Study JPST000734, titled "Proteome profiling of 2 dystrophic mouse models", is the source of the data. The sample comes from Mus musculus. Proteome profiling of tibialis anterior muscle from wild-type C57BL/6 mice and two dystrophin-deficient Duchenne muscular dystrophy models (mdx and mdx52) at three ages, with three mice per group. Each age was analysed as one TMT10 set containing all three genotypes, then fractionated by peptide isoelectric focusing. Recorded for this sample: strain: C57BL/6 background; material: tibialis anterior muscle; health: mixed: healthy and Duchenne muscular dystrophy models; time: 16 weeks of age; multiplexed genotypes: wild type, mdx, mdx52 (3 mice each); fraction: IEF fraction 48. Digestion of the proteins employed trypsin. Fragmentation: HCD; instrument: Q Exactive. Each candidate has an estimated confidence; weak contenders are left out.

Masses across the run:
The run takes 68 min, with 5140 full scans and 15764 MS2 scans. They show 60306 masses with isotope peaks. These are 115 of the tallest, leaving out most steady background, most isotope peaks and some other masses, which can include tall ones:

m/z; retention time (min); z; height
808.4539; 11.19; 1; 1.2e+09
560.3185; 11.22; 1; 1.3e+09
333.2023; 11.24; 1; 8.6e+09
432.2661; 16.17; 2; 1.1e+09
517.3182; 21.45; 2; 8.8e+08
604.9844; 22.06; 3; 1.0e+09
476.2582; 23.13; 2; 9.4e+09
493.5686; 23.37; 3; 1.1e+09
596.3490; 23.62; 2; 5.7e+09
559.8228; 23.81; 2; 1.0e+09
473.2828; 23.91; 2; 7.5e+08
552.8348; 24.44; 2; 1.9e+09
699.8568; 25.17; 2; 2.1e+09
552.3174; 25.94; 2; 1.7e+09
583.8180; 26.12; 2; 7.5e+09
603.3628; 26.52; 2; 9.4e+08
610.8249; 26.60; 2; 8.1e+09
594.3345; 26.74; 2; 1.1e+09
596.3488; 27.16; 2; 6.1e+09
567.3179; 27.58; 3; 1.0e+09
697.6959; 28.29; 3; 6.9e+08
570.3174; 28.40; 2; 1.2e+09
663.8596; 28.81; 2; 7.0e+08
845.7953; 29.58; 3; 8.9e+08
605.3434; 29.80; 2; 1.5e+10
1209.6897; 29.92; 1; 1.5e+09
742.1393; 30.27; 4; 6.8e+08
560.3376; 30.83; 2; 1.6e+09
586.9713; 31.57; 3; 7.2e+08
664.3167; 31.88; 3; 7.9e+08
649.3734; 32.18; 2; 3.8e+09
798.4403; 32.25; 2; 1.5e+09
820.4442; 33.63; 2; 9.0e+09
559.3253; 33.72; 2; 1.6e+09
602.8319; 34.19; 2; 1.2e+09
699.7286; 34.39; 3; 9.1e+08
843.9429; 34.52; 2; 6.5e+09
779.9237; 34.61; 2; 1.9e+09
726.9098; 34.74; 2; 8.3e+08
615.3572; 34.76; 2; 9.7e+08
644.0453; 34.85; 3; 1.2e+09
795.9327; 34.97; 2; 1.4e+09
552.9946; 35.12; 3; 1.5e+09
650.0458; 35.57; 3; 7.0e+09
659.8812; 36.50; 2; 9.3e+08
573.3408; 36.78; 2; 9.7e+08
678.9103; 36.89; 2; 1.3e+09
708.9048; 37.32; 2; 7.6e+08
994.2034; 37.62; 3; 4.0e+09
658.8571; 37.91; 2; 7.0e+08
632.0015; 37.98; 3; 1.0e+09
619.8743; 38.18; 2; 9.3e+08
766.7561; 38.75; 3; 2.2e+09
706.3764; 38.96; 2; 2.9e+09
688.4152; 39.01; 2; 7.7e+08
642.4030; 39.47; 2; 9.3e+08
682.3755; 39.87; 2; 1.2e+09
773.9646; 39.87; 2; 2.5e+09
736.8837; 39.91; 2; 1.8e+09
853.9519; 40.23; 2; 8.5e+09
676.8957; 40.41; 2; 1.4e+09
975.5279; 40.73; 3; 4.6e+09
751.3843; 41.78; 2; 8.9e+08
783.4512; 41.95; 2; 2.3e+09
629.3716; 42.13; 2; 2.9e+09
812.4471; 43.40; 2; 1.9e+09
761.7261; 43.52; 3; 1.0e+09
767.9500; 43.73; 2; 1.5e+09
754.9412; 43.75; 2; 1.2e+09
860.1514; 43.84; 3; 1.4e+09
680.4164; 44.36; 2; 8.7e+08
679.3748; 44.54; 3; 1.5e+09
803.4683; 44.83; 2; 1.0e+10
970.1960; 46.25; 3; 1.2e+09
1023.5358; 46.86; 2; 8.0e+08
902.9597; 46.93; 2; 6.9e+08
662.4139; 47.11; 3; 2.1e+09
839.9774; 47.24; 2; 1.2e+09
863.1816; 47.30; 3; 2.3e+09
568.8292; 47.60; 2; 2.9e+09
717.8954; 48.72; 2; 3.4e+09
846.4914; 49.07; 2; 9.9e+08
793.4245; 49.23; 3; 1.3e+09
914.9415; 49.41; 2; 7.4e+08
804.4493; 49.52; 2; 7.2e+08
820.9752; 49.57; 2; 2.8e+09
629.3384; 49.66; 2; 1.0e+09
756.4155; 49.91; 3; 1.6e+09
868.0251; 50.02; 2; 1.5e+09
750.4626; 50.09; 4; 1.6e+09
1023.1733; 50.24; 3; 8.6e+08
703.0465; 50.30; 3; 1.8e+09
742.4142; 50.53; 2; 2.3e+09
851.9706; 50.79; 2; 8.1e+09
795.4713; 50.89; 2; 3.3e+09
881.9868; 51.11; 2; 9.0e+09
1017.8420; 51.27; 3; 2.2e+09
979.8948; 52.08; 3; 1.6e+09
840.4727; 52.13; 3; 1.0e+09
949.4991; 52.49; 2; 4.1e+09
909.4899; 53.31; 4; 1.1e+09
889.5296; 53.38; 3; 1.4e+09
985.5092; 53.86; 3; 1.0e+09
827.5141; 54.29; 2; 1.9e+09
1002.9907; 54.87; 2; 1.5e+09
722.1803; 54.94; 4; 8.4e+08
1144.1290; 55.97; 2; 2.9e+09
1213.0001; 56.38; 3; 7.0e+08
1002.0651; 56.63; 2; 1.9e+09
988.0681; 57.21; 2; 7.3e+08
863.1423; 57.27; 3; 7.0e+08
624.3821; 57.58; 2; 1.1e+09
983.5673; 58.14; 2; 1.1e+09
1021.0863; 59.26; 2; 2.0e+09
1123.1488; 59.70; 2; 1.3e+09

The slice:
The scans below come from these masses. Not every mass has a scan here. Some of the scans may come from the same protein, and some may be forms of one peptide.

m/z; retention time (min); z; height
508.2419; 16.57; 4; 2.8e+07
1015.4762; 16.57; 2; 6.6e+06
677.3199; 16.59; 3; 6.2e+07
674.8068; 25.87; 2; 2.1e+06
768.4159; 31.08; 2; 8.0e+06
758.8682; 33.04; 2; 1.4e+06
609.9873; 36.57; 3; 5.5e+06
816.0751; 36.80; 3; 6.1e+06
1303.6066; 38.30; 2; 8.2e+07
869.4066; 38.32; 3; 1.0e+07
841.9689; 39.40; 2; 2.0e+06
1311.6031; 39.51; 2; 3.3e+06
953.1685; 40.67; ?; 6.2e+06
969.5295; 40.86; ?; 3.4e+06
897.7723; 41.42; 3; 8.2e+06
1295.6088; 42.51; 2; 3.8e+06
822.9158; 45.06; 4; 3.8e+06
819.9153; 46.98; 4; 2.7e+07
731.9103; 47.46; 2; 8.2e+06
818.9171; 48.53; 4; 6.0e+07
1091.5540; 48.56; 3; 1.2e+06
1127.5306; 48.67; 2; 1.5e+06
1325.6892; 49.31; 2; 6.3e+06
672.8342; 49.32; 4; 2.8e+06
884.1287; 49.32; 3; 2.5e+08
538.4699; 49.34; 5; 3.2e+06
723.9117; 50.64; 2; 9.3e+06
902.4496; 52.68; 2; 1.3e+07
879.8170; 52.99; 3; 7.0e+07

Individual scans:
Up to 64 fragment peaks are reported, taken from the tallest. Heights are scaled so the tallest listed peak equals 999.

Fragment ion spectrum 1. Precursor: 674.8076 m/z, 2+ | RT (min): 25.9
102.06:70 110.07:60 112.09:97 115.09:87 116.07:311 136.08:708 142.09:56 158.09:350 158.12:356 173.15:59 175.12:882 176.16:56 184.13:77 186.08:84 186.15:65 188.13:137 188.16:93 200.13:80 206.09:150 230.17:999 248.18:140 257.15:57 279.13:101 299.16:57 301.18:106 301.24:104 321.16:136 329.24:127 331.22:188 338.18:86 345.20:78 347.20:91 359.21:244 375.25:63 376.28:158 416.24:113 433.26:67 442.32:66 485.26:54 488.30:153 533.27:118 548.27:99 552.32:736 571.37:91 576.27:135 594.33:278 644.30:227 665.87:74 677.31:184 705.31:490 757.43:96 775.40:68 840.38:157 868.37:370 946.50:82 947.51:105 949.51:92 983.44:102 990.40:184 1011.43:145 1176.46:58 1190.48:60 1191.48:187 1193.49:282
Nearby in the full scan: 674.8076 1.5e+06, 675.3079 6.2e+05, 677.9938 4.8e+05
Proposed peptides: {"[TMT6plex]-EGC[Carbamidomethyl]EYE[Methyl]YR": 0.90}
Explained peaks:
  102.06 E immonium
  112.09 R-NH3 immonium
  136.08 Y immonium
  158.09 y(1)-NH3
  175.12 y(1)
  230.17 intact tag
  321.16 y(2)-NH3
  331.22 a(1)
  338.18 y(2)
  359.21 b(1)
  416.24 b(2)
  548.27 a(3)
  576.27 b(3)
  644.30 y(4)
  677.31 a(4)
  705.31 b(4)
  840.38 a(5)
  868.37 b(5)
  983.44 a(6)
  990.40 y(7)
  1011.43 b(6)

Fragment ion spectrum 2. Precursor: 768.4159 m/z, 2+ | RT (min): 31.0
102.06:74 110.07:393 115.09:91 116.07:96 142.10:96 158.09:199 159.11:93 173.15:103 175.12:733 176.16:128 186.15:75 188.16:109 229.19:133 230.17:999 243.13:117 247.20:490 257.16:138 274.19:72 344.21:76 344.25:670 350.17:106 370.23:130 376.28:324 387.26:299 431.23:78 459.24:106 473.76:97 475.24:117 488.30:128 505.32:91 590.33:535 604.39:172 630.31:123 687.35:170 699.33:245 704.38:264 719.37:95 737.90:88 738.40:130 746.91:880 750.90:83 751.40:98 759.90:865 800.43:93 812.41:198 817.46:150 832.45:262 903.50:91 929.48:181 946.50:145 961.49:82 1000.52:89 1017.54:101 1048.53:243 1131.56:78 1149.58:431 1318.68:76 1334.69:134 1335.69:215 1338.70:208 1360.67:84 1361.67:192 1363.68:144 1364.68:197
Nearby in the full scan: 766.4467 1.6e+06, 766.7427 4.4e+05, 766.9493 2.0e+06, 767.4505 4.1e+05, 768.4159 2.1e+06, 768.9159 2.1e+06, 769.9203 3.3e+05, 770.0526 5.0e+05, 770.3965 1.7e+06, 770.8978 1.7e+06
Proposed peptides: {"[TMT6plex]-R[Deamidated]TSELEAASSVR": 0.90}
Explained peaks:
  102.06 E immonium
  158.09 y(1)-NH3
  175.12 y(1)
  230.17 intact tag
  243.13 int. EL
  257.16 y(2)-NH3
  274.19 y(2)
  387.26 b(1)
  431.23 y(4)-NH3
  473.76 b(6)^2
  488.30 b(2)
  590.33 y(6)
  687.35 b(4)-NH3
  704.38 b(4)
  719.37 y(7)
  759.90 parent-NH3^2
  800.43 b(5)-NH3
  817.46 b(5)
  832.45 y(8)
  929.48 b(6)-NH3
  946.50 b(6)
  961.49 y(9)
  1000.52 b(7)-NH3
  1017.54 b(7)
  1048.53 y(10)
  1131.56 y(11)-H2O
  1149.58 y(11)

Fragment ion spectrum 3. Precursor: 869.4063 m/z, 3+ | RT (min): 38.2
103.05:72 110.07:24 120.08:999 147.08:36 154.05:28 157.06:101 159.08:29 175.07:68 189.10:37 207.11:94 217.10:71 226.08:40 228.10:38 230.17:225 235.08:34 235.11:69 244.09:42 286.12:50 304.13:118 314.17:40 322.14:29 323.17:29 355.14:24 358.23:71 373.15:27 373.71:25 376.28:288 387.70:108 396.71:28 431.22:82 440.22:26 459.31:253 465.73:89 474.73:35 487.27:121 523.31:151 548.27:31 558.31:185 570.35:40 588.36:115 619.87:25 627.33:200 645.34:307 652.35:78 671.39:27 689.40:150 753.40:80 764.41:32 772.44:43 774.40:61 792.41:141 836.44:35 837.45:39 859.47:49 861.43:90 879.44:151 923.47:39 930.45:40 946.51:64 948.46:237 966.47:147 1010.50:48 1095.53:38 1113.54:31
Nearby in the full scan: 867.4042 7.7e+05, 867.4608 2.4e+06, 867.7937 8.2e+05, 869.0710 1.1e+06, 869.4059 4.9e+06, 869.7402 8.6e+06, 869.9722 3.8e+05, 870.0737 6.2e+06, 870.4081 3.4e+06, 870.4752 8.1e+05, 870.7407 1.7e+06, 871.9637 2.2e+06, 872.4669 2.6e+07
Proposed peptides: {"[TMT6plex]-QEASFSSFSSSSASSM[Oxidation]TEM[Oxidation]K[TMT6plex]": 0.99}
Explained peaks:
  120.08 F immonium
  147.08 int. SS-CO
  157.06 int. SS-H2O
  159.08 int. AS
  175.07 int. SS
  207.11 int. SF-CO
  217.10 int. SF-H2O
  230.17 intact tag
  235.08 int. SM[Oxidation]
  235.11 int. SF
  304.13 int. SFS-H2O
  322.14 int. SFS
  358.23 b(1)
  376.28 y(1)
  459.31 y(2)-CH4SO
  487.27 b(2)
  523.31 y(2)
  558.31 b(3)
  588.36 y(3)-CH4SO
  627.33 b(4)-H2O
  645.34 b(4)
  652.35 y(3)
  689.40 y(4)-CH4SO
  753.40 y(4)
  764.41 a(5)
  774.40 b(5)-H2O
  792.41 b(5)
  836.44 y(5)-CH4SO
  861.43 b(6)-H2O
  879.44 b(6)
  923.47 y(6)-CH4SO
  948.46 b(7)-H2O
  966.47 b(7)
  1010.50 y(7)-CH4SO
  1095.53 b(8)-H2O
  1113.54 b(8)

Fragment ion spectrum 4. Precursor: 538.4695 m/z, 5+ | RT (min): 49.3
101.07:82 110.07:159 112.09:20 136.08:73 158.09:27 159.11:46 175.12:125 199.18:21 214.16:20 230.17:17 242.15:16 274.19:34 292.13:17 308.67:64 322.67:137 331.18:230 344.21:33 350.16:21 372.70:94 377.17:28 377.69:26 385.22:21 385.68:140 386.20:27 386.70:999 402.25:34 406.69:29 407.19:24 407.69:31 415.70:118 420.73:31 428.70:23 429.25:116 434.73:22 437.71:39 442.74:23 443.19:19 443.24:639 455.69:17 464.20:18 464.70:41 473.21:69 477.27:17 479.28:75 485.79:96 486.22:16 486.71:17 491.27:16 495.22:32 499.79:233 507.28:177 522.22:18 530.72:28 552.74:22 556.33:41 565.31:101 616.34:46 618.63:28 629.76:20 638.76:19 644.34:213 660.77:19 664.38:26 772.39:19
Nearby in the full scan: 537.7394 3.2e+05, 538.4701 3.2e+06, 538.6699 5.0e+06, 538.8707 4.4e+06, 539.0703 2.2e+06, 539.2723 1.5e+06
Proposed peptides: {"[TMT6plex]-GGYHQLIIASVTDDDATVYQVR and a calcium ion in place of two protons (+37.947 Da), position not fixed by the fragments": 0.90}
Explained peaks:
  101.07 Q immonium
  110.07 H immonium
  112.09 R-NH3 immonium
  136.08 Y immonium
  158.09 y(1)-NH3
  175.12 y(1)
  214.16 int. QL-CO
  230.17 intact tag
  242.15 int. QL
  274.19 y(2)
  292.13 int. YQ
  322.67 b(4)^2
  344.21 b(2)
  377.69 b(5)-H2O^2
  385.22 y(3)-NH3
  386.70 b(5)^2
  402.25 y(3)
  434.73 b(6)-NH3^2
  443.24 b(6)^2
  479.28 a(3)
  486.22 y(8)-H2O^2
  486.71 y(8)-NH3^2
  491.27 b(7)-NH3^2
  495.22 y(8)^2
  499.79 b(7)^2
  507.28 b(3)
  552.74 y(9)^2
  556.33 b(8)^2
  565.31 y(4)
  616.34 a(4)
  644.34 b(4)
  660.77 y(11)^2
  664.38 y(5)
  772.39 b(5)

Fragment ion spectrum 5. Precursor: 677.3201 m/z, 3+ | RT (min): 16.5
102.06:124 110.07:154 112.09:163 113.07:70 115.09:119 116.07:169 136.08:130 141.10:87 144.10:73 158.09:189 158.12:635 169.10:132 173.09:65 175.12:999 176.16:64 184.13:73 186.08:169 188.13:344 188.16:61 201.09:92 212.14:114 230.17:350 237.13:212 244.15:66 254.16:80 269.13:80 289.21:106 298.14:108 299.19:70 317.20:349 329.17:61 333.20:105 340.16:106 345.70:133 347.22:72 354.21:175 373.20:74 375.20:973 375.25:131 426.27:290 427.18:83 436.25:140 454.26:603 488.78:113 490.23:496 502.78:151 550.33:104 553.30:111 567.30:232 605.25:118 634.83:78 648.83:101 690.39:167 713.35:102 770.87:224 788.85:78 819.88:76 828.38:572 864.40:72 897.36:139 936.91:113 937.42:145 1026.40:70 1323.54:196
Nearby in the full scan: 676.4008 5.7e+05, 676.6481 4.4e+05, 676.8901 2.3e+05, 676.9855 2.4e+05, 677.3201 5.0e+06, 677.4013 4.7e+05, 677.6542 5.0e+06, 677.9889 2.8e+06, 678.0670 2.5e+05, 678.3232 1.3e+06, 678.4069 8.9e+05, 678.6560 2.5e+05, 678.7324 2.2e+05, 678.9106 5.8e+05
Proposed peptides: {"[TMT6plex]-SHPRPAEEYEDDAER": 0.99}
Explained peaks:
  102.06 E immonium
  110.07 H immonium
  112.09 R-NH3 immonium
  136.08 Y immonium
  141.10 int. PA-CO
  158.09 y(1)-NH3
  169.10 int. PA
  173.09 int. AE-CO
  175.12 y(1)
  201.09 int. AE
  230.17 intact tag
  254.16 int. PR
  289.21 a(1)
  298.14 int. PAE
  317.20 b(1)
  345.70 b(4)-NH3^2
  354.21 b(4)^2
  375.20 y(3)
  426.27 a(2)
  427.18 int. PAEE
  436.25 b(2)-H2O
  454.26 b(2)
  490.23 y(4)
  502.78 b(7)^2
  567.30 b(8)^2
  605.25 y(5)
  648.83 b(9)^2
  690.39 b(4)-NH3
  713.35 b(10)^2
  770.87 b(11)^2
  788.85 y(13)^2
  828.38 b(12)^2
  897.36 y(7)
  1026.40 y(8)
  1323.54 y(11)

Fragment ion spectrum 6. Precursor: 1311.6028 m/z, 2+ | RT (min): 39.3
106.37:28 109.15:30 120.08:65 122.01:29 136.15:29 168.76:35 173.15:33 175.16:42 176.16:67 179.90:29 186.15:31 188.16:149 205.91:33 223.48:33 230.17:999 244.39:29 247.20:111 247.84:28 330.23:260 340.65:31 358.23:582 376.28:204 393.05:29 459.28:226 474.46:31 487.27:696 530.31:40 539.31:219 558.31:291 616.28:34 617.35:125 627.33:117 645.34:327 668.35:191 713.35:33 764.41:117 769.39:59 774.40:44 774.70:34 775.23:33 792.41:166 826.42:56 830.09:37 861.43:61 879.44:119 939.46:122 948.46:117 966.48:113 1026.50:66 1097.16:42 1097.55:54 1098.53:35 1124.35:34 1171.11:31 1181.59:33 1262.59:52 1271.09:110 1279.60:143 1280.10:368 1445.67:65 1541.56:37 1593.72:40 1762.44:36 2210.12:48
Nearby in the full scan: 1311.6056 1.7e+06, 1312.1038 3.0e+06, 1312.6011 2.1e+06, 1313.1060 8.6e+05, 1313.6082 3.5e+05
Against scan 3, the neutral mass is about 15.99 Da heavier. Recurring here: that scan's b(1), b(2), b(3), b(4), b(5), b(6), b(7) and y(1). Moved by the same mass: that scan's y(2) to 539.31, y(3) to 668.35, y(4) to 769.39.
Proposed peptides: {"[TMT6plex]-QEASFSSFSSSSASSM[Oxidation]TEM[Dioxidation]K[TMT6plex]": 0.90}
Explained peaks:
  120.08 F immonium
  230.17 intact tag
  330.23 a(1)
  358.23 b(1)
  376.28 y(1)
  459.28 a(2)
  487.27 b(2)
  530.31 a(3)
  539.31 y(2)
  558.31 b(3)
  617.35 a(4)
  627.33 b(4)-H2O
  645.34 b(4)
  668.35 y(3)
  764.41 a(5)
  769.39 y(4)
  774.40 b(5)-H2O
  792.41 b(5)
  861.43 b(6)-H2O
  879.44 b(6)
  939.46 y(6)-CH4SO
  948.46 b(7)-H2O
  966.48 b(7)
  1026.50 y(7)-CH4SO
  1279.60 parent-CH4SO^2
  1280.10 parent-CH4SO^2 13C
  1445.67 y(12)-CH4SO

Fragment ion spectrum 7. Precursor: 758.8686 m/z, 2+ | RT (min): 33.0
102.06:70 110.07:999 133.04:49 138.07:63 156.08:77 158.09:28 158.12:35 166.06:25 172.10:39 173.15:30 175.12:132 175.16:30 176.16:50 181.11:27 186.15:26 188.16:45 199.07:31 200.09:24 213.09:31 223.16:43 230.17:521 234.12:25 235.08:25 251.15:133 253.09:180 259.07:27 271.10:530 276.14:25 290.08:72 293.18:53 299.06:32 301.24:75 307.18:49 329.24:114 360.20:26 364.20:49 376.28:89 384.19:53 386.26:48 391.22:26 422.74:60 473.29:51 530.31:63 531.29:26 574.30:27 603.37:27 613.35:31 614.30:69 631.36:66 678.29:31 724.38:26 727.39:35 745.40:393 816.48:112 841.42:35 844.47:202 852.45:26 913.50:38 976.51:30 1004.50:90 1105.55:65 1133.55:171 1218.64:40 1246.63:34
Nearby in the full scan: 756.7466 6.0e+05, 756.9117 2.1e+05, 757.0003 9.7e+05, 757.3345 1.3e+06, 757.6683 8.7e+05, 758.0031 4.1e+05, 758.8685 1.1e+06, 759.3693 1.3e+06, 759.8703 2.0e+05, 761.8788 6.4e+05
Proposed peptides: {"[TMT6plex]-VGSGTNVC[Carbamidomethyl]ELHD": 0.99}
Explained peaks:
  102.06 E immonium
  110.07 H immonium
  133.04 C(cam) immonium
  223.16 int. LH-CO
  230.17 intact tag
  251.15 int. LH
  253.09 y(2)-H2O
  271.10 y(2)
  290.08 int. C[Carbamidomethyl]E
  301.24 a(1)
  329.24 b(1)
  384.19 y(3)
  386.26 b(2)
  473.29 b(3)
  530.31 b(4)
  603.37 a(5)
  613.35 b(5)-H2O
  631.36 b(5)
  727.39 b(6)-H2O
  745.40 b(6)
  816.48 a(7)
  844.47 b(7)
  976.51 a(8)
  1004.50 b(8)
  1105.55 a(9)
  1133.55 b(9)
  1218.64 a(10)
  1246.63 b(10)

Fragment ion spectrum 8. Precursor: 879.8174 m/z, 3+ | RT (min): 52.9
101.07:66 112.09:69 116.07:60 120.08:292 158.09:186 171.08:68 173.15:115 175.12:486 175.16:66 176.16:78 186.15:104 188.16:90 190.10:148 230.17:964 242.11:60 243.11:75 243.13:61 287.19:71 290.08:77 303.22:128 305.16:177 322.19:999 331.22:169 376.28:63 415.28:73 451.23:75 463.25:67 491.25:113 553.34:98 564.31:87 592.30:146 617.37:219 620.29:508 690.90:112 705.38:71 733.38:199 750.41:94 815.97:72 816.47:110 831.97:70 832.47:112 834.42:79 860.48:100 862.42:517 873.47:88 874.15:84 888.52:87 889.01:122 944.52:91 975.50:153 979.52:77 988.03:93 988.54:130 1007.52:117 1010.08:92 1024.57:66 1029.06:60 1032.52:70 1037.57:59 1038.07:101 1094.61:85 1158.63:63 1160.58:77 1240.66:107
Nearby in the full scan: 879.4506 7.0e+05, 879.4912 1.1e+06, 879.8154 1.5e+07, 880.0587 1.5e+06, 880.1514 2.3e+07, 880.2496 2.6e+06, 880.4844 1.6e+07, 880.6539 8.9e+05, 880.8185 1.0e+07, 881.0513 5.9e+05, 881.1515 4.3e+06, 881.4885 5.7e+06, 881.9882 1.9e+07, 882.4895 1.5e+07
Proposed peptides: {"[TMT6plex]-TC[Carbamidomethyl]EIEIGQLK[TMT6plex]EQSVLEFR": 0.99}
Explained peaks:
  101.07 Q immonium
  112.09 R-NH3 immonium
  120.08 F immonium
  158.09 y(1)-NH3
  175.12 y(1)
  230.17 intact tag
  243.13 int. EI
  290.08 int. C[Carbamidomethyl]E
  303.22 a(1)
  305.16 y(2)-NH3
  322.19 y(2)
  331.22 b(1)
  451.23 y(3)
  463.25 a(2)
  491.25 b(2)
  564.31 y(4)
  592.30 a(3)
  620.29 b(3)
  705.38 a(4)
  733.38 b(4)
  750.41 y(6)
  815.97 b(10)^2
  816.47 b(10)^2 13C
  831.97 y(12)^2
  832.47 y(12)^2 13C
  834.42 a(5)
  862.42 b(5)
  874.15 parent-NH3^3
  888.52 y(13)^2
  889.01 y(13)^2 13C
  944.52 b(12)^2
  975.50 b(6)
  979.52 b(13)-NH3^2
  988.03 b(13)^2
  988.54 b(13)^2 13C
  1007.52 y(8)
  1029.06 b(14)-NH3^2
  1032.52 b(7)
  1037.57 b(14)^2
  1038.07 b(14)^2 13C
  1158.63 b(16)^2
  1160.58 b(8)

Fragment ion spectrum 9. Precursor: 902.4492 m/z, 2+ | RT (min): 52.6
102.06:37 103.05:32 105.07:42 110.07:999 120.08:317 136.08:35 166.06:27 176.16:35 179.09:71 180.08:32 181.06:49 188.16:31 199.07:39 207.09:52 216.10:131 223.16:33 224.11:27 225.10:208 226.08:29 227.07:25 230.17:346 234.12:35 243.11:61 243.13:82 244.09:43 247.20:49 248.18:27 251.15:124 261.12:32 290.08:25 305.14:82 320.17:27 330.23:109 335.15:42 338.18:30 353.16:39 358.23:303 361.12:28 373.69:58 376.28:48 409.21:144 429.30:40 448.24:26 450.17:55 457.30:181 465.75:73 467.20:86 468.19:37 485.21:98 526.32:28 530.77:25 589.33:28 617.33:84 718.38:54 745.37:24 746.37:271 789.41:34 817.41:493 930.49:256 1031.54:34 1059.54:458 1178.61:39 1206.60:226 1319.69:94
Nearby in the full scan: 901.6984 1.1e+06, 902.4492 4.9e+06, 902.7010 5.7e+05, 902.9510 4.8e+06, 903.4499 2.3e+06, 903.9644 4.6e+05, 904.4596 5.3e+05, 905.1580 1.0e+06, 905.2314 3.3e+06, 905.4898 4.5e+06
Proposed peptides: {"[TMT6plex]-QVC[Carbamidomethyl]EALEFLHSQN": 0.99}
Explained peaks:
  102.06 E immonium
  110.07 H immonium
  120.08 F immonium
  207.09 int. HS-H2O
  216.10 int. SQ
  223.16 int. LH-CO
  225.10 int. HS
  230.17 intact tag
  243.11 y(2)-H2O
  243.13 int. LE
  244.09 y(2)-NH3
  251.15 int. LH
  261.12 y(2)
  290.08 int. C[Carbamidomethyl]E
  320.17 int. LHS-H2O
  330.23 a(1)
  335.15 int. HSQ-H2O
  338.18 int. LHS
  353.16 int. HSQ
  358.23 b(1)
  361.12 int. C[Carbamidomethyl]EA
  429.30 a(2)
  457.30 b(2)
  467.20 y(4)-H2O
  468.19 y(4)-NH3
  485.21 y(4)
  589.33 a(3)
  617.33 b(3)
  718.38 a(4)
  745.37 y(6)
  746.37 b(4)
  789.41 a(5)
  817.41 b(5)
  930.49 b(6)
  1031.54 a(7)
  1059.54 b(7)
  1178.61 a(8)
  1206.60 b(8)
  1319.69 b(9)

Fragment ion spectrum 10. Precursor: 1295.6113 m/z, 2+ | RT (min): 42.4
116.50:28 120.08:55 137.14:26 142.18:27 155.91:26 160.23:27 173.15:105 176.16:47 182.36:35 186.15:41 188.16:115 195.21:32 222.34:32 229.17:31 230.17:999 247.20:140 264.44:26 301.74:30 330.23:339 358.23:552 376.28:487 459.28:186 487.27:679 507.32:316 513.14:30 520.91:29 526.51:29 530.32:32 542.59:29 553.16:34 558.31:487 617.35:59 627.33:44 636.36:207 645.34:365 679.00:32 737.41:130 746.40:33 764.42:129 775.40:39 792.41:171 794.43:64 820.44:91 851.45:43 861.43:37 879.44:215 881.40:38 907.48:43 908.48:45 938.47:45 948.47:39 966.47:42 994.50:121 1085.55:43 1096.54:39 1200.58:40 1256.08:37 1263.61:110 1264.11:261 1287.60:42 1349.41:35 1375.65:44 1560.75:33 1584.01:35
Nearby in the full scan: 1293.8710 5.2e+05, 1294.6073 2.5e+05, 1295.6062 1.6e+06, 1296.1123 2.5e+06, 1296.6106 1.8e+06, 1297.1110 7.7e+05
Against scan 3, the neutral mass is about 15.99 Da lighter. Shared peaks include scan 3's b(1), b(2), b(3), b(4), b(5), b(6), b(7) and y(1). Moved by the same mass: scan 3's y(2) to 507.32, y(3) to 636.36, y(4) to 737.41.
Proposed peptides: {"[TMT6plex]-QEASFSSFSSSSASSM[Oxidation]TEMK[TMT6plex]": 0.99}
Explained peaks:
  120.08 F immonium
  230.17 intact tag
  330.23 a(1)
  358.23 b(1)
  376.28 y(1)
  459.28 a(2)
  487.27 b(2)
  507.32 y(2)
  530.32 a(3)
  558.31 b(3)
  617.35 a(4)
  627.33 b(4)-H2O
  636.36 y(3)
  645.34 b(4)
  737.41 y(4)
  764.42 a(5)
  792.41 b(5)
  820.44 y(5)-CH4SO
  851.45 a(6)
  861.43 b(6)-H2O
  879.44 b(6)
  907.48 y(6)-CH4SO
  908.48 y(6)-CH4SO 13C
  938.47 a(7)
  948.47 b(7)-H2O
  966.47 b(7)
  994.50 y(7)-CH4SO
  1200.58 b(9)
  1263.61 parent-CH4SO^2
  1264.11 parent-CH4SO^2 13C
  1287.60 b(10)
  1560.75 y(13)-CH4SO

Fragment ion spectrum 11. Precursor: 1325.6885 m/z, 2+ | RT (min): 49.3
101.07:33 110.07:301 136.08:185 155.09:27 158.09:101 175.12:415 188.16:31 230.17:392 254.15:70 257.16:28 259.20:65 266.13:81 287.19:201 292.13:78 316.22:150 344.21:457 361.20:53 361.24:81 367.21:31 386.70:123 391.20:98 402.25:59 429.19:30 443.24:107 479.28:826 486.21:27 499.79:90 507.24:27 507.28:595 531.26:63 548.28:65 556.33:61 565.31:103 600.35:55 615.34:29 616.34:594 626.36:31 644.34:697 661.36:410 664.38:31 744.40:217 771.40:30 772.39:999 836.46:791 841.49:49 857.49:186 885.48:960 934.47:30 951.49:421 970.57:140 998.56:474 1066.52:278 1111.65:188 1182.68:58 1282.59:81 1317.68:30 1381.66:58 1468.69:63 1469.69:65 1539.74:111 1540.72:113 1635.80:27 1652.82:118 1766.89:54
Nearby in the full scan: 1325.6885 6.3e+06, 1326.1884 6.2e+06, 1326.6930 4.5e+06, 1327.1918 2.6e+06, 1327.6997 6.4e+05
Against scan 4, the neutral mass is about 37.95 Da lighter. The peaks in common include scan 4's b(2), b(3), b(4), b(5), y(1), y(3), y(4) and y(5).
Proposed peptides: {"[TMT6plex]-GGYHQLIIASVTDDDATVYQVR": 0.99}
Explained peaks:
  101.07 Q immonium
  110.07 H immonium
  136.08 Y immonium
  158.09 y(1)-NH3
  175.12 y(1)
  230.17 intact tag
  257.16 y(2)-NH3
  259.20 a(1)
  266.13 int. HQ
  287.19 b(1)
  292.13 int. YQ
  316.22 a(2)
  344.21 b(2)
  391.20 int. VYQ
  402.25 y(3)
  429.19 int. YHQ
  479.28 a(3)
  486.21 int. GYHQ
  507.28 b(3)
  548.28 y(4)-NH3
  565.31 y(4)
  616.34 a(4)
  644.34 b(4)
  664.38 y(5)
  744.40 a(5)
  772.39 b(5)
  836.46 y(7)
  857.49 a(6)
  885.48 b(6)
  934.47 y(8)-NH3
  951.49 y(8)
  970.57 a(7)
  998.56 b(7)
  1066.52 y(9)
  1111.65 b(8)
  1182.68 b(9)
  1282.59 y(11)
  1381.66 y(12)
  1468.69 y(13)
  1469.69 y(13) 13C
  1539.74 y(14)
  1635.80 y(15)-NH3
  1652.82 y(15)

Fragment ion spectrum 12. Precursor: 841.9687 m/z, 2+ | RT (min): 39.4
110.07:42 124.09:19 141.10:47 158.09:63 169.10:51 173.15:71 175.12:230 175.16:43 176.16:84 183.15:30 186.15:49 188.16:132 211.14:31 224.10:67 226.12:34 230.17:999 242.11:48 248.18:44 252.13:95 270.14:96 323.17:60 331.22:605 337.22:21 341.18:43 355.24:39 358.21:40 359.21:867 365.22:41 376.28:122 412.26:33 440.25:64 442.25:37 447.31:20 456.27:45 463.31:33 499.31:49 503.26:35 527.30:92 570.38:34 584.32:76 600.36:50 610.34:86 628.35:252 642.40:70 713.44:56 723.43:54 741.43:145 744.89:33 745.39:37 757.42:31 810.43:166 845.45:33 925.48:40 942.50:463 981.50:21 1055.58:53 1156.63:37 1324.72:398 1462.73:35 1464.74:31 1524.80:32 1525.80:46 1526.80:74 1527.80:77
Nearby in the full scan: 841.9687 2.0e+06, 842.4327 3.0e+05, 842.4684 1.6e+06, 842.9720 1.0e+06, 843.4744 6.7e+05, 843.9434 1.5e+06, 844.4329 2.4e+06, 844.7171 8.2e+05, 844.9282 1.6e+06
Proposed peptides: {"[TMT6plex]-EPATIPGSVVAQER": 0.99}
Explained peaks:
  141.10 int. PA-CO
  158.09 y(1)-NH3
  169.10 int. PA
  175.12 y(1)
  183.15 int. IP-CO
  211.14 int. IP
  224.10 int. PGS-H2O
  230.17 intact tag
  242.11 int. PGS
  252.13 int. PAT-H2O
  270.14 int. PAT
  331.22 a(1)
  341.18 int. PGSV
  359.21 b(1)
  440.25 int. PGSVV
  456.27 b(2)
  499.31 a(3)
  503.26 y(4)
  527.30 b(3)
  600.36 a(4)
  610.34 b(4)-H2O
  628.35 b(4)
  713.44 a(5)
  723.43 b(5)-H2O
  741.43 b(5)
  845.45 y(8)
  925.48 y(9)-NH3
  942.50 y(9)
  1055.58 y(10)
  1156.63 y(11)
  1324.72 y(13)

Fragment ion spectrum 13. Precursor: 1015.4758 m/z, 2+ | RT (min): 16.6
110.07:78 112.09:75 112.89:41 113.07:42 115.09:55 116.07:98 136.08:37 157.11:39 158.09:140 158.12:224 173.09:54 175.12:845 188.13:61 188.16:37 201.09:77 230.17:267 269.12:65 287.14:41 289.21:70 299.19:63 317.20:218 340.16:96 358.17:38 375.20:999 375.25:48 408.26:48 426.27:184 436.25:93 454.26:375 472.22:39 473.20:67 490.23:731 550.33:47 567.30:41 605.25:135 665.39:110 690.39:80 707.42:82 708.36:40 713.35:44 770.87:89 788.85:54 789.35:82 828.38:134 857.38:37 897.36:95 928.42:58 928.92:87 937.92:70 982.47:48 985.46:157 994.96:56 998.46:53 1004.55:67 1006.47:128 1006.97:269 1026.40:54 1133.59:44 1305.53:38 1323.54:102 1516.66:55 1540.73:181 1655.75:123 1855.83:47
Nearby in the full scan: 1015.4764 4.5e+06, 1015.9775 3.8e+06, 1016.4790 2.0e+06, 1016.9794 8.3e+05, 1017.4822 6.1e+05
Same neutral mass as scan 5, in a different charge state and at about the same time. The peaks in common include scan 5's y(1), y(3), y(4), y(5), y(7), y(8), y(11) and y(13)^2.
Proposed peptides: {"[TMT6plex]-SHPRPAEEYEDDAER": 0.99}
Explained peaks:
  110.07 H immonium
  112.09 R-NH3 immonium
  136.08 Y immonium
  157.11 y(1)-H2O
  158.09 y(1)-NH3
  173.09 int. AE-CO
  175.12 y(1)
  201.09 int. AE
  230.17 intact tag
  287.14 y(2)-NH3
  289.21 a(1)
  317.20 b(1)
  358.17 y(3)-NH3
  375.20 y(3)
  426.27 a(2)
  436.25 b(2)-H2O
  454.26 b(2)
  472.22 y(4)-H2O
  473.20 y(4)-NH3
  490.23 y(4)
  567.30 b(8)^2
  605.25 y(5)
  690.39 b(4)-NH3
  707.42 b(4)
  713.35 b(10)^2
  770.87 b(11)^2
  788.85 y(13)^2
  789.35 y(13)^2 13C
  828.38 b(12)^2
  857.38 y(14)^2
  897.36 y(7)
  928.42 b(14)^2
  928.92 b(14)^2 13C
  1004.55 b(7)
  1006.47 parent-H2O^2
  1006.97 parent-NH3^2
  1026.40 y(8)
  1133.59 b(8)
  1305.53 y(11)-H2O
  1323.54 y(11)
  1540.73 b(11)
  1655.75 b(12)
  1855.83 b(14)

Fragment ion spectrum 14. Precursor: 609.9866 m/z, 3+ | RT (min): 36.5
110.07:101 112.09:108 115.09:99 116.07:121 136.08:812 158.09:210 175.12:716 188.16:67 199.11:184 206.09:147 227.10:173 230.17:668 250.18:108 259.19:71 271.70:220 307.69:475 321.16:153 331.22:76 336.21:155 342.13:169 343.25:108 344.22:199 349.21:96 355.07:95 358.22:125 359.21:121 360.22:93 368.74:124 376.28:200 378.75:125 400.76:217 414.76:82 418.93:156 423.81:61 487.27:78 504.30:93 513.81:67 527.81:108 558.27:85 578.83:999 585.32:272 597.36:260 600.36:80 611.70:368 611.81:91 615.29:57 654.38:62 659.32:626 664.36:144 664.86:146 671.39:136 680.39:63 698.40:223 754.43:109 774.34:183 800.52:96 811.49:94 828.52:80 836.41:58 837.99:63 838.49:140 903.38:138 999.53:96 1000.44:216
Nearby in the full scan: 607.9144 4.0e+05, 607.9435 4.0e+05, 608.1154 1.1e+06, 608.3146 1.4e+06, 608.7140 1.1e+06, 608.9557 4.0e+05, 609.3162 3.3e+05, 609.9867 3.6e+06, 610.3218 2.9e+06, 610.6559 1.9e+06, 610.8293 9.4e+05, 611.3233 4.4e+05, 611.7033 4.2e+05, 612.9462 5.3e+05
Proposed peptides: {"[TMT6plex]-IRDTLPEDTGYYR": 0.99}
Explained peaks:
  112.09 R-NH3 immonium
  136.08 Y immonium
  158.09 y(1)-NH3
  175.12 y(1)
  199.11 int. PE-CO
  227.10 int. PE
  230.17 intact tag
  250.18 b(2)^2
  307.69 b(3)^2
  321.16 y(2)-NH3
  342.13 int. PED
  343.25 b(1)
  349.21 b(4)-H2O^2
  358.22 b(4)^2
  414.76 b(5)^2
  527.81 b(7)^2
  558.27 y(4)
  585.32 b(8)^2
  597.36 b(3)-NH3
  659.32 y(5)
  664.36 b(10)^2
  664.86 b(10)^2 13C
  698.40 b(4)-NH3
  774.34 y(6)
  800.52 a(5)
  811.49 b(5)-NH3
  828.52 b(5)
  903.38 y(7)
  1000.44 y(8)

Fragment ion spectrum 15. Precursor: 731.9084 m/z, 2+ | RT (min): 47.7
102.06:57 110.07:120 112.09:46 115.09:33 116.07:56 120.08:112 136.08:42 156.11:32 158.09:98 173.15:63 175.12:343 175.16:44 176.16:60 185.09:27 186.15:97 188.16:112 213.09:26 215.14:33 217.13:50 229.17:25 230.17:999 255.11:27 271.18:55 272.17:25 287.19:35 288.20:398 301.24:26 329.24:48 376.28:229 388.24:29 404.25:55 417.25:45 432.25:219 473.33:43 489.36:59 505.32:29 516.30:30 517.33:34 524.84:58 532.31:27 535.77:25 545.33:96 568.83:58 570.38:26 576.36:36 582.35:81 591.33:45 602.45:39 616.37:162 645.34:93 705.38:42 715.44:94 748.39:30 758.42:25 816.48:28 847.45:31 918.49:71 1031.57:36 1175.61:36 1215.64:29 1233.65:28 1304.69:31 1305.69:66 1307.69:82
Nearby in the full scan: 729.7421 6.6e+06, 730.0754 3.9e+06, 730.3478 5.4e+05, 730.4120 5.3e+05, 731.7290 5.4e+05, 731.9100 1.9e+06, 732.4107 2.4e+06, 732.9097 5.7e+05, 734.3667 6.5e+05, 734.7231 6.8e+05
Proposed peptides: {"[TMT6plex]-W[Oxidation]IAVTTEEIR": 0.90}
Explained peaks:
  102.06 E immonium
  112.09 R-NH3 immonium
  158.09 y(1)-NH3
  175.12 y(1)
  230.17 intact tag
  271.18 y(2)-NH3
  288.20 y(2)
  404.25 a(1)
  417.25 y(3)
  432.25 b(1)
  517.33 a(2)
  545.33 b(2)
  616.37 b(3)
  715.44 b(4)
  748.39 y(6)
  816.48 b(5)
  847.45 y(7)
  918.49 y(8)
  1031.57 y(9)
  1175.61 b(8)

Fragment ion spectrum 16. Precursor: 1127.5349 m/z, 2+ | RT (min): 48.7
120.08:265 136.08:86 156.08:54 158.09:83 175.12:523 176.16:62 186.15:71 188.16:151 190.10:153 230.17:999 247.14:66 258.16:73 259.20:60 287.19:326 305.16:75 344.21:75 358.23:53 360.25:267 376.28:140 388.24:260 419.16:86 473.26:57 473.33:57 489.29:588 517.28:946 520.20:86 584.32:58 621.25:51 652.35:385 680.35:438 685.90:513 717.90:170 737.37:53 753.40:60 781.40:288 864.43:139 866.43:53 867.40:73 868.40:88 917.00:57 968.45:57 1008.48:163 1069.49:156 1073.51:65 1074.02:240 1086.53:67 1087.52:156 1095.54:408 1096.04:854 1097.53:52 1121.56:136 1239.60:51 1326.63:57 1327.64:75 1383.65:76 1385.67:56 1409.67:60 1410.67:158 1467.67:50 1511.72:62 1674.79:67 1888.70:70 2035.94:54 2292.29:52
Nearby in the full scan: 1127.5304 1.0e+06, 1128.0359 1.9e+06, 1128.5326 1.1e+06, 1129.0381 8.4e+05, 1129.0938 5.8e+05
Proposed peptides: {"[TMT6plex]-GTEYTM[Oxidation]SGLTTGD[Dehydrated]EYVFR": 0.75, "[TMT6plex]-GTEYTM[Oxidation]SGLTTGDE[Dehydrated]YVFR": 0.10}
These differ only in where the modification sits.
Explained peaks (first sequence):
  120.08 F immonium
  136.08 Y immonium
  158.09 y(1)-NH3
  175.12 y(1)
  230.17 intact tag
  247.14 int. VF
  259.20 a(1)
  287.19 b(1)
  305.16 y(2)-NH3
  360.25 a(2)
  388.24 b(2)
  489.29 a(3)
  517.28 b(3)
  584.32 y(4)
  652.35 a(4)
  680.35 b(4)
  753.40 a(5)
  781.40 b(5)
  864.43 b(6)-CH4SO
  867.40 y(7)
  968.45 y(8)
  1008.48 b(8)-CH4SO
  1069.49 y(9)
  1095.54 parent-CH4SO^2
  1096.04 parent-CH4SO^2 13C
  1121.56 b(9)-CH4SO
  1239.60 y(11)
  1326.63 y(12)
  1327.64 y(12) 13C
  1409.67 y(13)-CH4SO

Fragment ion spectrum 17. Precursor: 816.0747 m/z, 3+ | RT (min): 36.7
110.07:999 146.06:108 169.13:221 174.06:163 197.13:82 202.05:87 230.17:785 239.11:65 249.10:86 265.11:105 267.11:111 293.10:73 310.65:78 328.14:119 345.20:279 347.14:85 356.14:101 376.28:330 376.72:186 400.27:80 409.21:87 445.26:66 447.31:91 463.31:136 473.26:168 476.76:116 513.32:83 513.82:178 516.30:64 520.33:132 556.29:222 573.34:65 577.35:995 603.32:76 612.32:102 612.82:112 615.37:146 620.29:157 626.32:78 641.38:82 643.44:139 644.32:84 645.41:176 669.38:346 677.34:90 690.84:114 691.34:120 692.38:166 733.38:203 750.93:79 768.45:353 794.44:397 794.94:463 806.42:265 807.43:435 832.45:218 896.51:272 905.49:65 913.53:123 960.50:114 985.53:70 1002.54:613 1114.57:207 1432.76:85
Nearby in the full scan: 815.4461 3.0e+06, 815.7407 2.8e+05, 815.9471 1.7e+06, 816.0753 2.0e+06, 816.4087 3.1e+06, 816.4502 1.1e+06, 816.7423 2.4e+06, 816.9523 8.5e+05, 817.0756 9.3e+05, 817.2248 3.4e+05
Proposed peptides: {"[TMT6plex]-DQM[Oxidation]LVQW[Dioxidation]HEPVNDGGSK[TMT6plex]": 0.85}
Explained peaks:
  110.07 H immonium
  169.13 int. PV-CO
  197.13 int. PV
  230.17 intact tag
  239.11 int. HE-CO
  249.10 int. HE-H2O
  267.11 int. HE
  328.14 int. W[Dioxidation]H-CO
  345.20 b(1)
  347.14 int. QW[Dioxidation]
  356.14 int. W[Dioxidation]H
  376.28 y(1)
  445.26 a(2)
  463.31 y(2)
  473.26 b(2)
  520.33 y(3)
  556.29 b(3)-CH4SO
  577.35 y(4)
  620.29 b(3)
  626.32 y(10)-NH3^2
  669.38 b(4)-CH4SO
  692.38 y(5)
  733.38 b(4)
  768.45 b(5)-CH4SO
  806.42 y(6)
  832.45 b(5)
  896.51 b(6)-CH4SO
  905.49 y(7)
  960.50 b(6)
  1002.54 y(8)
  1114.57 b(7)-CH4SO

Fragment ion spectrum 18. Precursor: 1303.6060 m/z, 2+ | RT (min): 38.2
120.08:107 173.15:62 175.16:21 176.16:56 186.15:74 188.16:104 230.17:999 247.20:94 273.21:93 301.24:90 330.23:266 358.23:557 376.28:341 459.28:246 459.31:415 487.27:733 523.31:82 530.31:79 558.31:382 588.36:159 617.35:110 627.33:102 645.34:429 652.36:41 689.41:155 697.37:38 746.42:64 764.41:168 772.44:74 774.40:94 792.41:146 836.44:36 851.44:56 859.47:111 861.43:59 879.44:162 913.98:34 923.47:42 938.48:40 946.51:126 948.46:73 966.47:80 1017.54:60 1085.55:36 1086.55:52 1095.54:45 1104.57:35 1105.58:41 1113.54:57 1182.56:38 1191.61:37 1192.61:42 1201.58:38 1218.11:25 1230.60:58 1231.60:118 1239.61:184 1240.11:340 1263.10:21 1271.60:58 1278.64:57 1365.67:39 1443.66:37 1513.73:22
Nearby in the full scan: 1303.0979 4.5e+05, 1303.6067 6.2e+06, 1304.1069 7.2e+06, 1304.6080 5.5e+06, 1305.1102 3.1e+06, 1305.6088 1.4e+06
The same neutral mass as scan 3, in a different charge state and at about the same time. Recurring here: that scan's b(4), b(5), b(6), b(7), b(8), y(1), y(2) and y(3).
Proposed peptides: {"[TMT6plex]-QEASFSSFSSSSASSM[Oxidation]TEM[Oxidation]K[TMT6plex]": 0.99}
Explained peaks:
  120.08 F immonium
  230.17 intact tag
  330.23 a(1)
  358.23 b(1)
  376.28 y(1)
  459.28 a(2)
  459.31 y(2)-CH4SO
  487.27 b(2)
  523.31 y(2)
  530.31 a(3)
  558.31 b(3)
  588.36 y(3)-CH4SO
  617.35 a(4)
  627.33 b(4)-H2O
  645.34 b(4)
  652.36 y(3)
  689.41 y(4)-CH4SO
  764.41 a(5)
  774.40 b(5)-H2O
  792.41 b(5)
  836.44 y(5)-CH4SO
  851.44 a(6)
  861.43 b(6)-H2O
  879.44 b(6)
  923.47 y(6)-CH4SO
  938.48 a(7)
  948.46 b(7)-H2O
  966.47 b(7)
  1085.55 a(8)
  1095.54 b(8)-H2O
  1113.54 b(8)
  1182.56 b(9)-H2O
  1271.60 parent-CH4SO^2
  1443.66 b(12)-H2O

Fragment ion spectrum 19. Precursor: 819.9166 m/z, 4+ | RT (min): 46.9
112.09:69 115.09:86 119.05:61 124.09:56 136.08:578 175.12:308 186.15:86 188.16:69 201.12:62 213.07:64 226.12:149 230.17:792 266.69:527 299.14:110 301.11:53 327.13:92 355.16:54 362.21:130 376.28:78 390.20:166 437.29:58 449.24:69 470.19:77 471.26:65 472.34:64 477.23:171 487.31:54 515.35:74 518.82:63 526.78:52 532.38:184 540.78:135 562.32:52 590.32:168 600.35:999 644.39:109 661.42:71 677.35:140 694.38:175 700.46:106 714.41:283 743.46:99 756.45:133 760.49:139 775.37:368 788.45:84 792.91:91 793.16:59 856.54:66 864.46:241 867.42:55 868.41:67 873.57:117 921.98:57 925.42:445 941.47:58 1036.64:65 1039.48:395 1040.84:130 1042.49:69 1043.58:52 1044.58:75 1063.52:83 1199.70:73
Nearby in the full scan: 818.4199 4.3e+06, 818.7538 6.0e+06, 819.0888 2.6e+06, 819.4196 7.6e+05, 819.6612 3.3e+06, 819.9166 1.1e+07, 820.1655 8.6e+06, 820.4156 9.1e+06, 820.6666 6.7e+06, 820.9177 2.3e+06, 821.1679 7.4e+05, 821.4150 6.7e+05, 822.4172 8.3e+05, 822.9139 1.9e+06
Proposed peptides: {"[TMT6plex]-C[Carbamidomethyl]SLSW[Trp->Kynurenin]GRPQEDGGADIDYYIVEK[TMT6plex]R": 0.90}
Explained peaks:
  112.09 R-NH3 immonium
  136.08 Y immonium
  175.12 y(1)
  201.12 int. SL
  226.12 int. PQ
  230.17 intact tag
  266.69 y(2)^2
  299.14 int. YY-CO
  301.11 int. DGGA
  327.13 int. YY
  355.16 int. PQE
  362.21 a(1)
  390.20 b(1)
  437.29 y(5)^2
  449.24 a(2)
  470.19 int. PQED
  477.23 b(2)
  487.31 int. EK[TMT6plex]
  515.35 y(2)-NH3
  518.82 y(6)^2
  532.38 y(2)
  540.78 b(7)^2
  562.32 a(3)
  590.32 b(3)
  600.35 y(7)^2
  644.39 y(3)-NH3
  661.42 y(3)
  677.35 b(4)
  714.41 y(9)^2
  743.46 y(4)-NH3
  760.49 y(4)
  775.37 b(11)^2
  856.54 y(5)-NH3
  864.46 y(13)^2
  867.42 b(5)
  873.57 y(5)
  921.98 y(14)^2
  925.42 b(15)^2
  1036.64 y(6)
  1039.48 b(17)^2
  1063.52 b(7)-NH3
  1199.70 y(7)

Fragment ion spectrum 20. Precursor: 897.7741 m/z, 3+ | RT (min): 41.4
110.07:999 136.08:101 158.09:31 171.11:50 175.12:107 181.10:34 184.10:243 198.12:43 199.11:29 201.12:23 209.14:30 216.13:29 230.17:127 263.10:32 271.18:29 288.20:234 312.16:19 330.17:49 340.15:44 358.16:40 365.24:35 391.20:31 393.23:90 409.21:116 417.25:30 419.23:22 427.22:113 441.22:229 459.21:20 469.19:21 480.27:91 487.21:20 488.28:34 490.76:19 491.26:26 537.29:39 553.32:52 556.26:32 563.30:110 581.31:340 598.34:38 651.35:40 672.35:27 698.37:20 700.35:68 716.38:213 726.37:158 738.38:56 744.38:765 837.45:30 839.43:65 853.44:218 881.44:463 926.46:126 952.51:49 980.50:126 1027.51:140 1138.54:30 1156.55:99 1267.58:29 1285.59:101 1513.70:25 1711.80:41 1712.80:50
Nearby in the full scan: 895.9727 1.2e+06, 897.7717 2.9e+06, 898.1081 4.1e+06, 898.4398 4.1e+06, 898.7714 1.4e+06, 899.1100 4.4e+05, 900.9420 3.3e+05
Proposed peptides: {"[TMT6plex]-YSTYHVPTK[Succinyl]EETSTSYAELR": 0.90}
Explained peaks:
  110.07 H immonium
  136.08 Y immonium
  158.09 y(1)-NH3
  171.11 int. PT-CO
  175.12 y(1)
  181.10 int. PT-H2O
  199.11 int. PT
  230.17 intact tag
  271.18 y(2)-NH3
  288.20 y(2)
  312.16 int. TK[Succinyl]-H2O
  330.17 int. TK[Succinyl]
  340.15 int. K[Succinyl]E-H2O
  358.16 int. K[Succinyl]E
  365.24 a(1)
  393.23 b(1)
  417.25 y(3)
  441.22 b(5)^2
  459.21 int. TK[Succinyl]E
  469.19 int. K[Succinyl]EE-H2O
  480.27 b(2)
  487.21 int. K[Succinyl]EE
  488.28 y(4)
  490.76 b(6)^2
  553.32 a(3)
  556.26 int. PTK[Succinyl]E
  563.30 b(3)-H2O
  581.31 b(3)
  651.35 y(5)
  716.38 a(4)
  726.37 b(4)-H2O
  738.38 y(6)
  744.38 b(4)
  839.43 y(7)
  853.44 a(5)
  881.44 b(5)
  926.46 y(8)
  952.51 a(6)
  980.50 b(6)
  1027.51 y(9)
  1138.54 y(10)-H2O
  1156.55 y(10)
  1267.58 y(11)-H2O
  1285.59 y(11)
  1513.70 y(12)
  1711.80 y(14)
  1712.80 y(14) 13C

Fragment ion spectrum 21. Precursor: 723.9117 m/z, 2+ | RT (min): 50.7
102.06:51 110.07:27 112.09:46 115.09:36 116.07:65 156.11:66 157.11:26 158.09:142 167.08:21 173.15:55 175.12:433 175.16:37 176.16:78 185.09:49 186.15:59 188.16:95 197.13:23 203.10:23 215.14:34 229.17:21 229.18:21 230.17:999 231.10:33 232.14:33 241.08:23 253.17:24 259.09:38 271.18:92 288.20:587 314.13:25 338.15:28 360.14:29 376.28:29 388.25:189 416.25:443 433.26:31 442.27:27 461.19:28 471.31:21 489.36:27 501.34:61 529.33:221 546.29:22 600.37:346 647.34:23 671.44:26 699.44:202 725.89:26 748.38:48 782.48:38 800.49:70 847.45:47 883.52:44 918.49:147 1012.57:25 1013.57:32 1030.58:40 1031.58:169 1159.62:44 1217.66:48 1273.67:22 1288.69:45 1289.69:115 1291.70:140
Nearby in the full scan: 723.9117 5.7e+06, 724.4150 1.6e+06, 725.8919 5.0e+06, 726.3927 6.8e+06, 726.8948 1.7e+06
Against scan 15, this peptide measures about 15.99 Da lighter. Recurring here: that scan's y(1), y(2), y(6), y(7), y(8) and y(9). Moved by the same mass: scan 15's b(1) to 416.25, b(2) to 529.33, b(3) to 600.37, b(4) to 699.44, b(5) to 800.49.
Proposed peptides: {"[TMT6plex]-WIAVTTEEIR": 0.99}
Explained peaks:
  102.06 E immonium
  112.09 R-NH3 immonium
  157.11 y(1)-H2O
  158.09 y(1)-NH3
  175.12 y(1)
  185.09 int. TT-H2O
  203.10 int. TT
  230.17 intact tag
  231.10 int. TE
  241.08 int. EE-H2O
  259.09 int. EE
  271.18 y(2)-NH3
  288.20 y(2)
  360.14 int. TEE
  388.25 a(1)
  416.25 b(1)
  461.19 int. TTEE
  501.34 a(2)
  529.33 b(2)
  546.29 y(4)
  600.37 b(3)
  647.34 y(5)
  671.44 a(4)
  699.44 b(4)
  748.38 y(6)
  782.48 b(5)-H2O
  800.49 b(5)
  847.45 y(7)
  883.52 b(6)-H2O
  918.49 y(8)
  1012.57 b(7)-H2O
  1013.57 y(9)-H2O
  1030.58 b(7)
  1031.58 y(9)
  1159.62 b(8)

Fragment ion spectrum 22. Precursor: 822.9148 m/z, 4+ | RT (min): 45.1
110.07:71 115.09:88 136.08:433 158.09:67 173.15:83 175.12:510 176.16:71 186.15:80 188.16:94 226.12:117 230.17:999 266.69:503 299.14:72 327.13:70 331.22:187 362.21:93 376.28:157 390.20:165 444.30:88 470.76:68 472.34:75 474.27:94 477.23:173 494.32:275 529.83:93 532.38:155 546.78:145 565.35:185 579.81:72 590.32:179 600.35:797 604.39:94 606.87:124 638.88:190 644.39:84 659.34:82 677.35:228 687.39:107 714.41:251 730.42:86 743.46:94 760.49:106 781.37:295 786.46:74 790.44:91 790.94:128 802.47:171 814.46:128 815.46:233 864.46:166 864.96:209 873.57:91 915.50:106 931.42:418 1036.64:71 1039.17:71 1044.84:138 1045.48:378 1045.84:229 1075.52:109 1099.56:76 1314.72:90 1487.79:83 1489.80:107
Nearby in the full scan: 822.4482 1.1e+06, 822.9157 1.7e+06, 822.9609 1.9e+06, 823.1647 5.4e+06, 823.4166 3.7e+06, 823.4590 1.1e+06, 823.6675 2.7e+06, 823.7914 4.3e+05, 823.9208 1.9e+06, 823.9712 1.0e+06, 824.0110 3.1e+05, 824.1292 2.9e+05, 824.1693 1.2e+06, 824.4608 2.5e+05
Compared with scan 19, this peptide measures about 11.99 Da heavier. Recurring here: scan 19's y(2), y(2)^2, y(4), y(5), y(6), y(7)^2, y(9)^2 and y(13)^2. Shifted by that mass, divided by the ion's charge: scan 19's b(7)^2 to 546.78, b(11)^2 to 781.37, b(15)^2 to 931.42, b(17)^2 to 1045.48.
Proposed peptides: {"[TMT6plex]-C[Carbamidomethyl]SLSW[Oxidation]GRPQEDGGADIDYYIVEK[TMT6plex]R": 0.70}
Explained peaks:
  136.08 Y immonium
  158.09 y(1)-NH3
  175.12 y(1)
  226.12 int. PQ
  230.17 intact tag
  266.69 y(2)^2
  299.14 int. YY-CO
  327.13 int. YY
  362.21 a(1)
  390.20 b(1)
  477.23 b(2)
  532.38 y(2)
  546.78 b(7)^2
  590.32 b(3)
  600.35 y(7)^2
  644.39 y(3)-NH3
  659.34 b(9)^2
  677.35 b(4)
  714.41 y(9)^2
  743.46 y(4)-NH3
  760.49 y(4)
  781.37 b(11)^2
  864.46 y(13)^2
  864.96 y(13)^2 13C
  873.57 y(5)
  931.42 b(15)^2
  1036.64 y(6)
  1045.48 b(17)^2
  1075.52 b(7)-NH3
  1314.72 y(8)

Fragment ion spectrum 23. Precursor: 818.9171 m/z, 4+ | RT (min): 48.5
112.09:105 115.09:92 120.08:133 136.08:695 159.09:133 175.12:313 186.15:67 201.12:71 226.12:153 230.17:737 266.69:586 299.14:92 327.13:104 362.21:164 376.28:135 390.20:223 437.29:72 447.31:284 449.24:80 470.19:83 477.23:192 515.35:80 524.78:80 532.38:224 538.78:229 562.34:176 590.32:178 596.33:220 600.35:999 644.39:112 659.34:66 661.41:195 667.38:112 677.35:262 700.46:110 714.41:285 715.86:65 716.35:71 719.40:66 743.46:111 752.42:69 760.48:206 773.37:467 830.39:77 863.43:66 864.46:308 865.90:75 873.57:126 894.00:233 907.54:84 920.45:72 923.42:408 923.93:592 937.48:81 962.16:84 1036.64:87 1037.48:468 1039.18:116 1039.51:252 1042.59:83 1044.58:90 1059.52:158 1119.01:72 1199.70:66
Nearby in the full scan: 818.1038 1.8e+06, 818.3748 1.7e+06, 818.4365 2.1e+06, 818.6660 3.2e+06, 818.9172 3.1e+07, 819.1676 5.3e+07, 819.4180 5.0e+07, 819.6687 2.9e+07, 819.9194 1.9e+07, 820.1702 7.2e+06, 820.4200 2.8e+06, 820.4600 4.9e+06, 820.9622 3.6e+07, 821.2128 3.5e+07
Against scan 19, the neutral mass is about 4.00 Da lighter. Shared peaks include scan 19's y(4), y(5), y(5)^2, y(6), y(7), y(7)^2, y(9)^2 and y(13)^2. Shifted by that mass, divided by the ion's charge: that scan's b(5) to 863.43, b(7)^2 to 538.78, b(11)^2 to 773.37, b(15)^2 to 923.42, b(17)^2 to 1037.48.
Proposed peptides: {"[TMT6plex]-C[Carbamidomethyl]SLSWGRPQEDGGADIDYYIVEK[TMT6plex]R": 0.99}
Explained peaks:
  112.09 R-NH3 immonium
  136.08 Y immonium
  159.09 W immonium
  175.12 y(1)
  201.12 int. SL
  226.12 int. PQ
  230.17 intact tag
  266.69 y(2)^2
  299.14 int. YY-CO
  327.13 int. YY
  362.21 a(1)
  390.20 b(1)
  437.29 y(5)^2
  449.24 a(2)
  470.19 int. PQED
  477.23 b(2)
  515.35 y(2)-NH3
  532.38 y(2)
  538.78 b(7)^2
  590.32 b(3)
  600.35 y(7)^2
  644.39 y(3)-NH3
  659.34 b(4)-H2O
  677.35 b(4)
  714.41 y(9)^2
  715.86 b(10)^2
  743.46 y(4)-NH3
  760.48 y(4)
  773.37 b(11)^2
  830.39 b(13)^2
  863.43 b(5)
  864.46 y(13)^2
  873.57 y(5)
  920.45 b(6)
  923.42 b(15)^2
  923.93 b(15)^2 13C
  1036.64 y(6)
  1037.48 b(17)^2
  1059.52 b(7)-NH3
  1119.01 b(18)^2
  1199.70 y(7)

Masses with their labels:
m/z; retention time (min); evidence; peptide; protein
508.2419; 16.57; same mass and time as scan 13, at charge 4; [TMT6plex]-SHPRPAEEYEDDAER; Ttn
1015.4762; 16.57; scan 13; [TMT6plex]-SHPRPAEEYEDDAER; Ttn
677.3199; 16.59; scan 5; [TMT6plex]-SHPRPAEEYEDDAER; Ttn
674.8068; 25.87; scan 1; [TMT6plex]-EGC[Carbamidomethyl]EYE[Methyl]YR; Ttn
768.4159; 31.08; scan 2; [TMT6plex]-R[Deamidated]TSELEAASSVR; Ttn
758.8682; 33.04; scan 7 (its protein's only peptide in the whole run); [TMT6plex]-VGSGTNVC[Carbamidomethyl]ELHD; Iftap (rests on one peptide)
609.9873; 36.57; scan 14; [TMT6plex]-IRDTLPEDTGYYR; Ttn
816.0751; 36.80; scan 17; [TMT6plex]-DQM[Oxidation]LVQW[Dioxidation]HEPVNDGGSK[TMT6plex]; Ttn
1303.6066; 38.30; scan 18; [TMT6plex]-QEASFSSFSSSSASSM[Oxidation]TEM[Oxidation]K[TMT6plex]; Ttn
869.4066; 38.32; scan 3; [TMT6plex]-QEASFSSFSSSSASSM[Oxidation]TEM[Oxidation]K[TMT6plex]; Ttn
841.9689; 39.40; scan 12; [TMT6plex]-EPATIPGSVVAQER; Ttn
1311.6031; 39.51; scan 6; [TMT6plex]-QEASFSSFSSSSASSM[Oxidation]TEM[Dioxidation]K[TMT6plex]; Ttn
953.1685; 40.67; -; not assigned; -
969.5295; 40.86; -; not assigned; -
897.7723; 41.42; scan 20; [TMT6plex]-YSTYHVPTK[Succinyl]EETSTSYAELR; Ttn
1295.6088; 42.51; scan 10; [TMT6plex]-QEASFSSFSSSSASSM[Oxidation]TEMK[TMT6plex]; Ttn
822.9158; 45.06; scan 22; [TMT6plex]-C[Carbamidomethyl]SLSW[Oxidation]GRPQEDGGADIDYYIVEK[TMT6plex]R (uncertain); Ttn, if the peptide is right
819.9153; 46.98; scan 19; [TMT6plex]-C[Carbamidomethyl]SLSW[Trp->Kynurenin]GRPQEDGGADIDYYIVEK[TMT6plex]R; Ttn
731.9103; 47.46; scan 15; [TMT6plex]-W[Oxidation]IAVTTEEIR; Ttn
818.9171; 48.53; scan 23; [TMT6plex]-C[Carbamidomethyl]SLSWGRPQEDGGADIDYYIVEK[TMT6plex]R; Ttn
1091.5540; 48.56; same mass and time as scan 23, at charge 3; [TMT6plex]-C[Carbamidomethyl]SLSWGRPQEDGGADIDYYIVEK[TMT6plex]R; Ttn
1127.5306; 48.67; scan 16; [TMT6plex]-GTEYTM[Oxidation]SGLTTGD[Dehydrated]EYVFR (site uncertain); Ttn
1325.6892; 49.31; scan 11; [TMT6plex]-GGYHQLIIASVTDDDATVYQVR; Ttn
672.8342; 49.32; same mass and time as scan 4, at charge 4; [TMT6plex]-GGYHQLIIASVTDDDATVYQVR, carrying a calcium ion in place of two protons (+37.947 Da) at an undetermined site; Ttn
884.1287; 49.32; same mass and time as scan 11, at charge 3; [TMT6plex]-GGYHQLIIASVTDDDATVYQVR; Ttn
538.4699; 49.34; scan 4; [TMT6plex]-GGYHQLIIASVTDDDATVYQVR and a calcium ion in place of two protons (+37.947 Da), position not fixed by the fragments; Ttn
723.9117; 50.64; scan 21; [TMT6plex]-WIAVTTEEIR; Ttn
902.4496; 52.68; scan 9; [TMT6plex]-QVC[Carbamidomethyl]EALEFLHSQN; Ttn
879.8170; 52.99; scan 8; [TMT6plex]-TC[Carbamidomethyl]EIEIGQLK[TMT6plex]EQSVLEFR; Ttn

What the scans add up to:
- Scans 1, 2, 3, 4, 5, 6, 8, 9, 10, 11, 12, 13, 14, 15, 16, 17, 18, 19, 20, 21 and 23: 14 peptides of Titin (Ttn, A2ASS6). These scans cover residues 26308-26324, 26877-26890, 27689-27712, 27838-27845, 27928-27945, 29306-29323, 32660-32669, 32771-32792, 33143-33155, 33643-33655, 33949-33968, 34081-34095, 34290-34301 and 35049-35068 of its 35213 residues. Scan 22 may belong here too.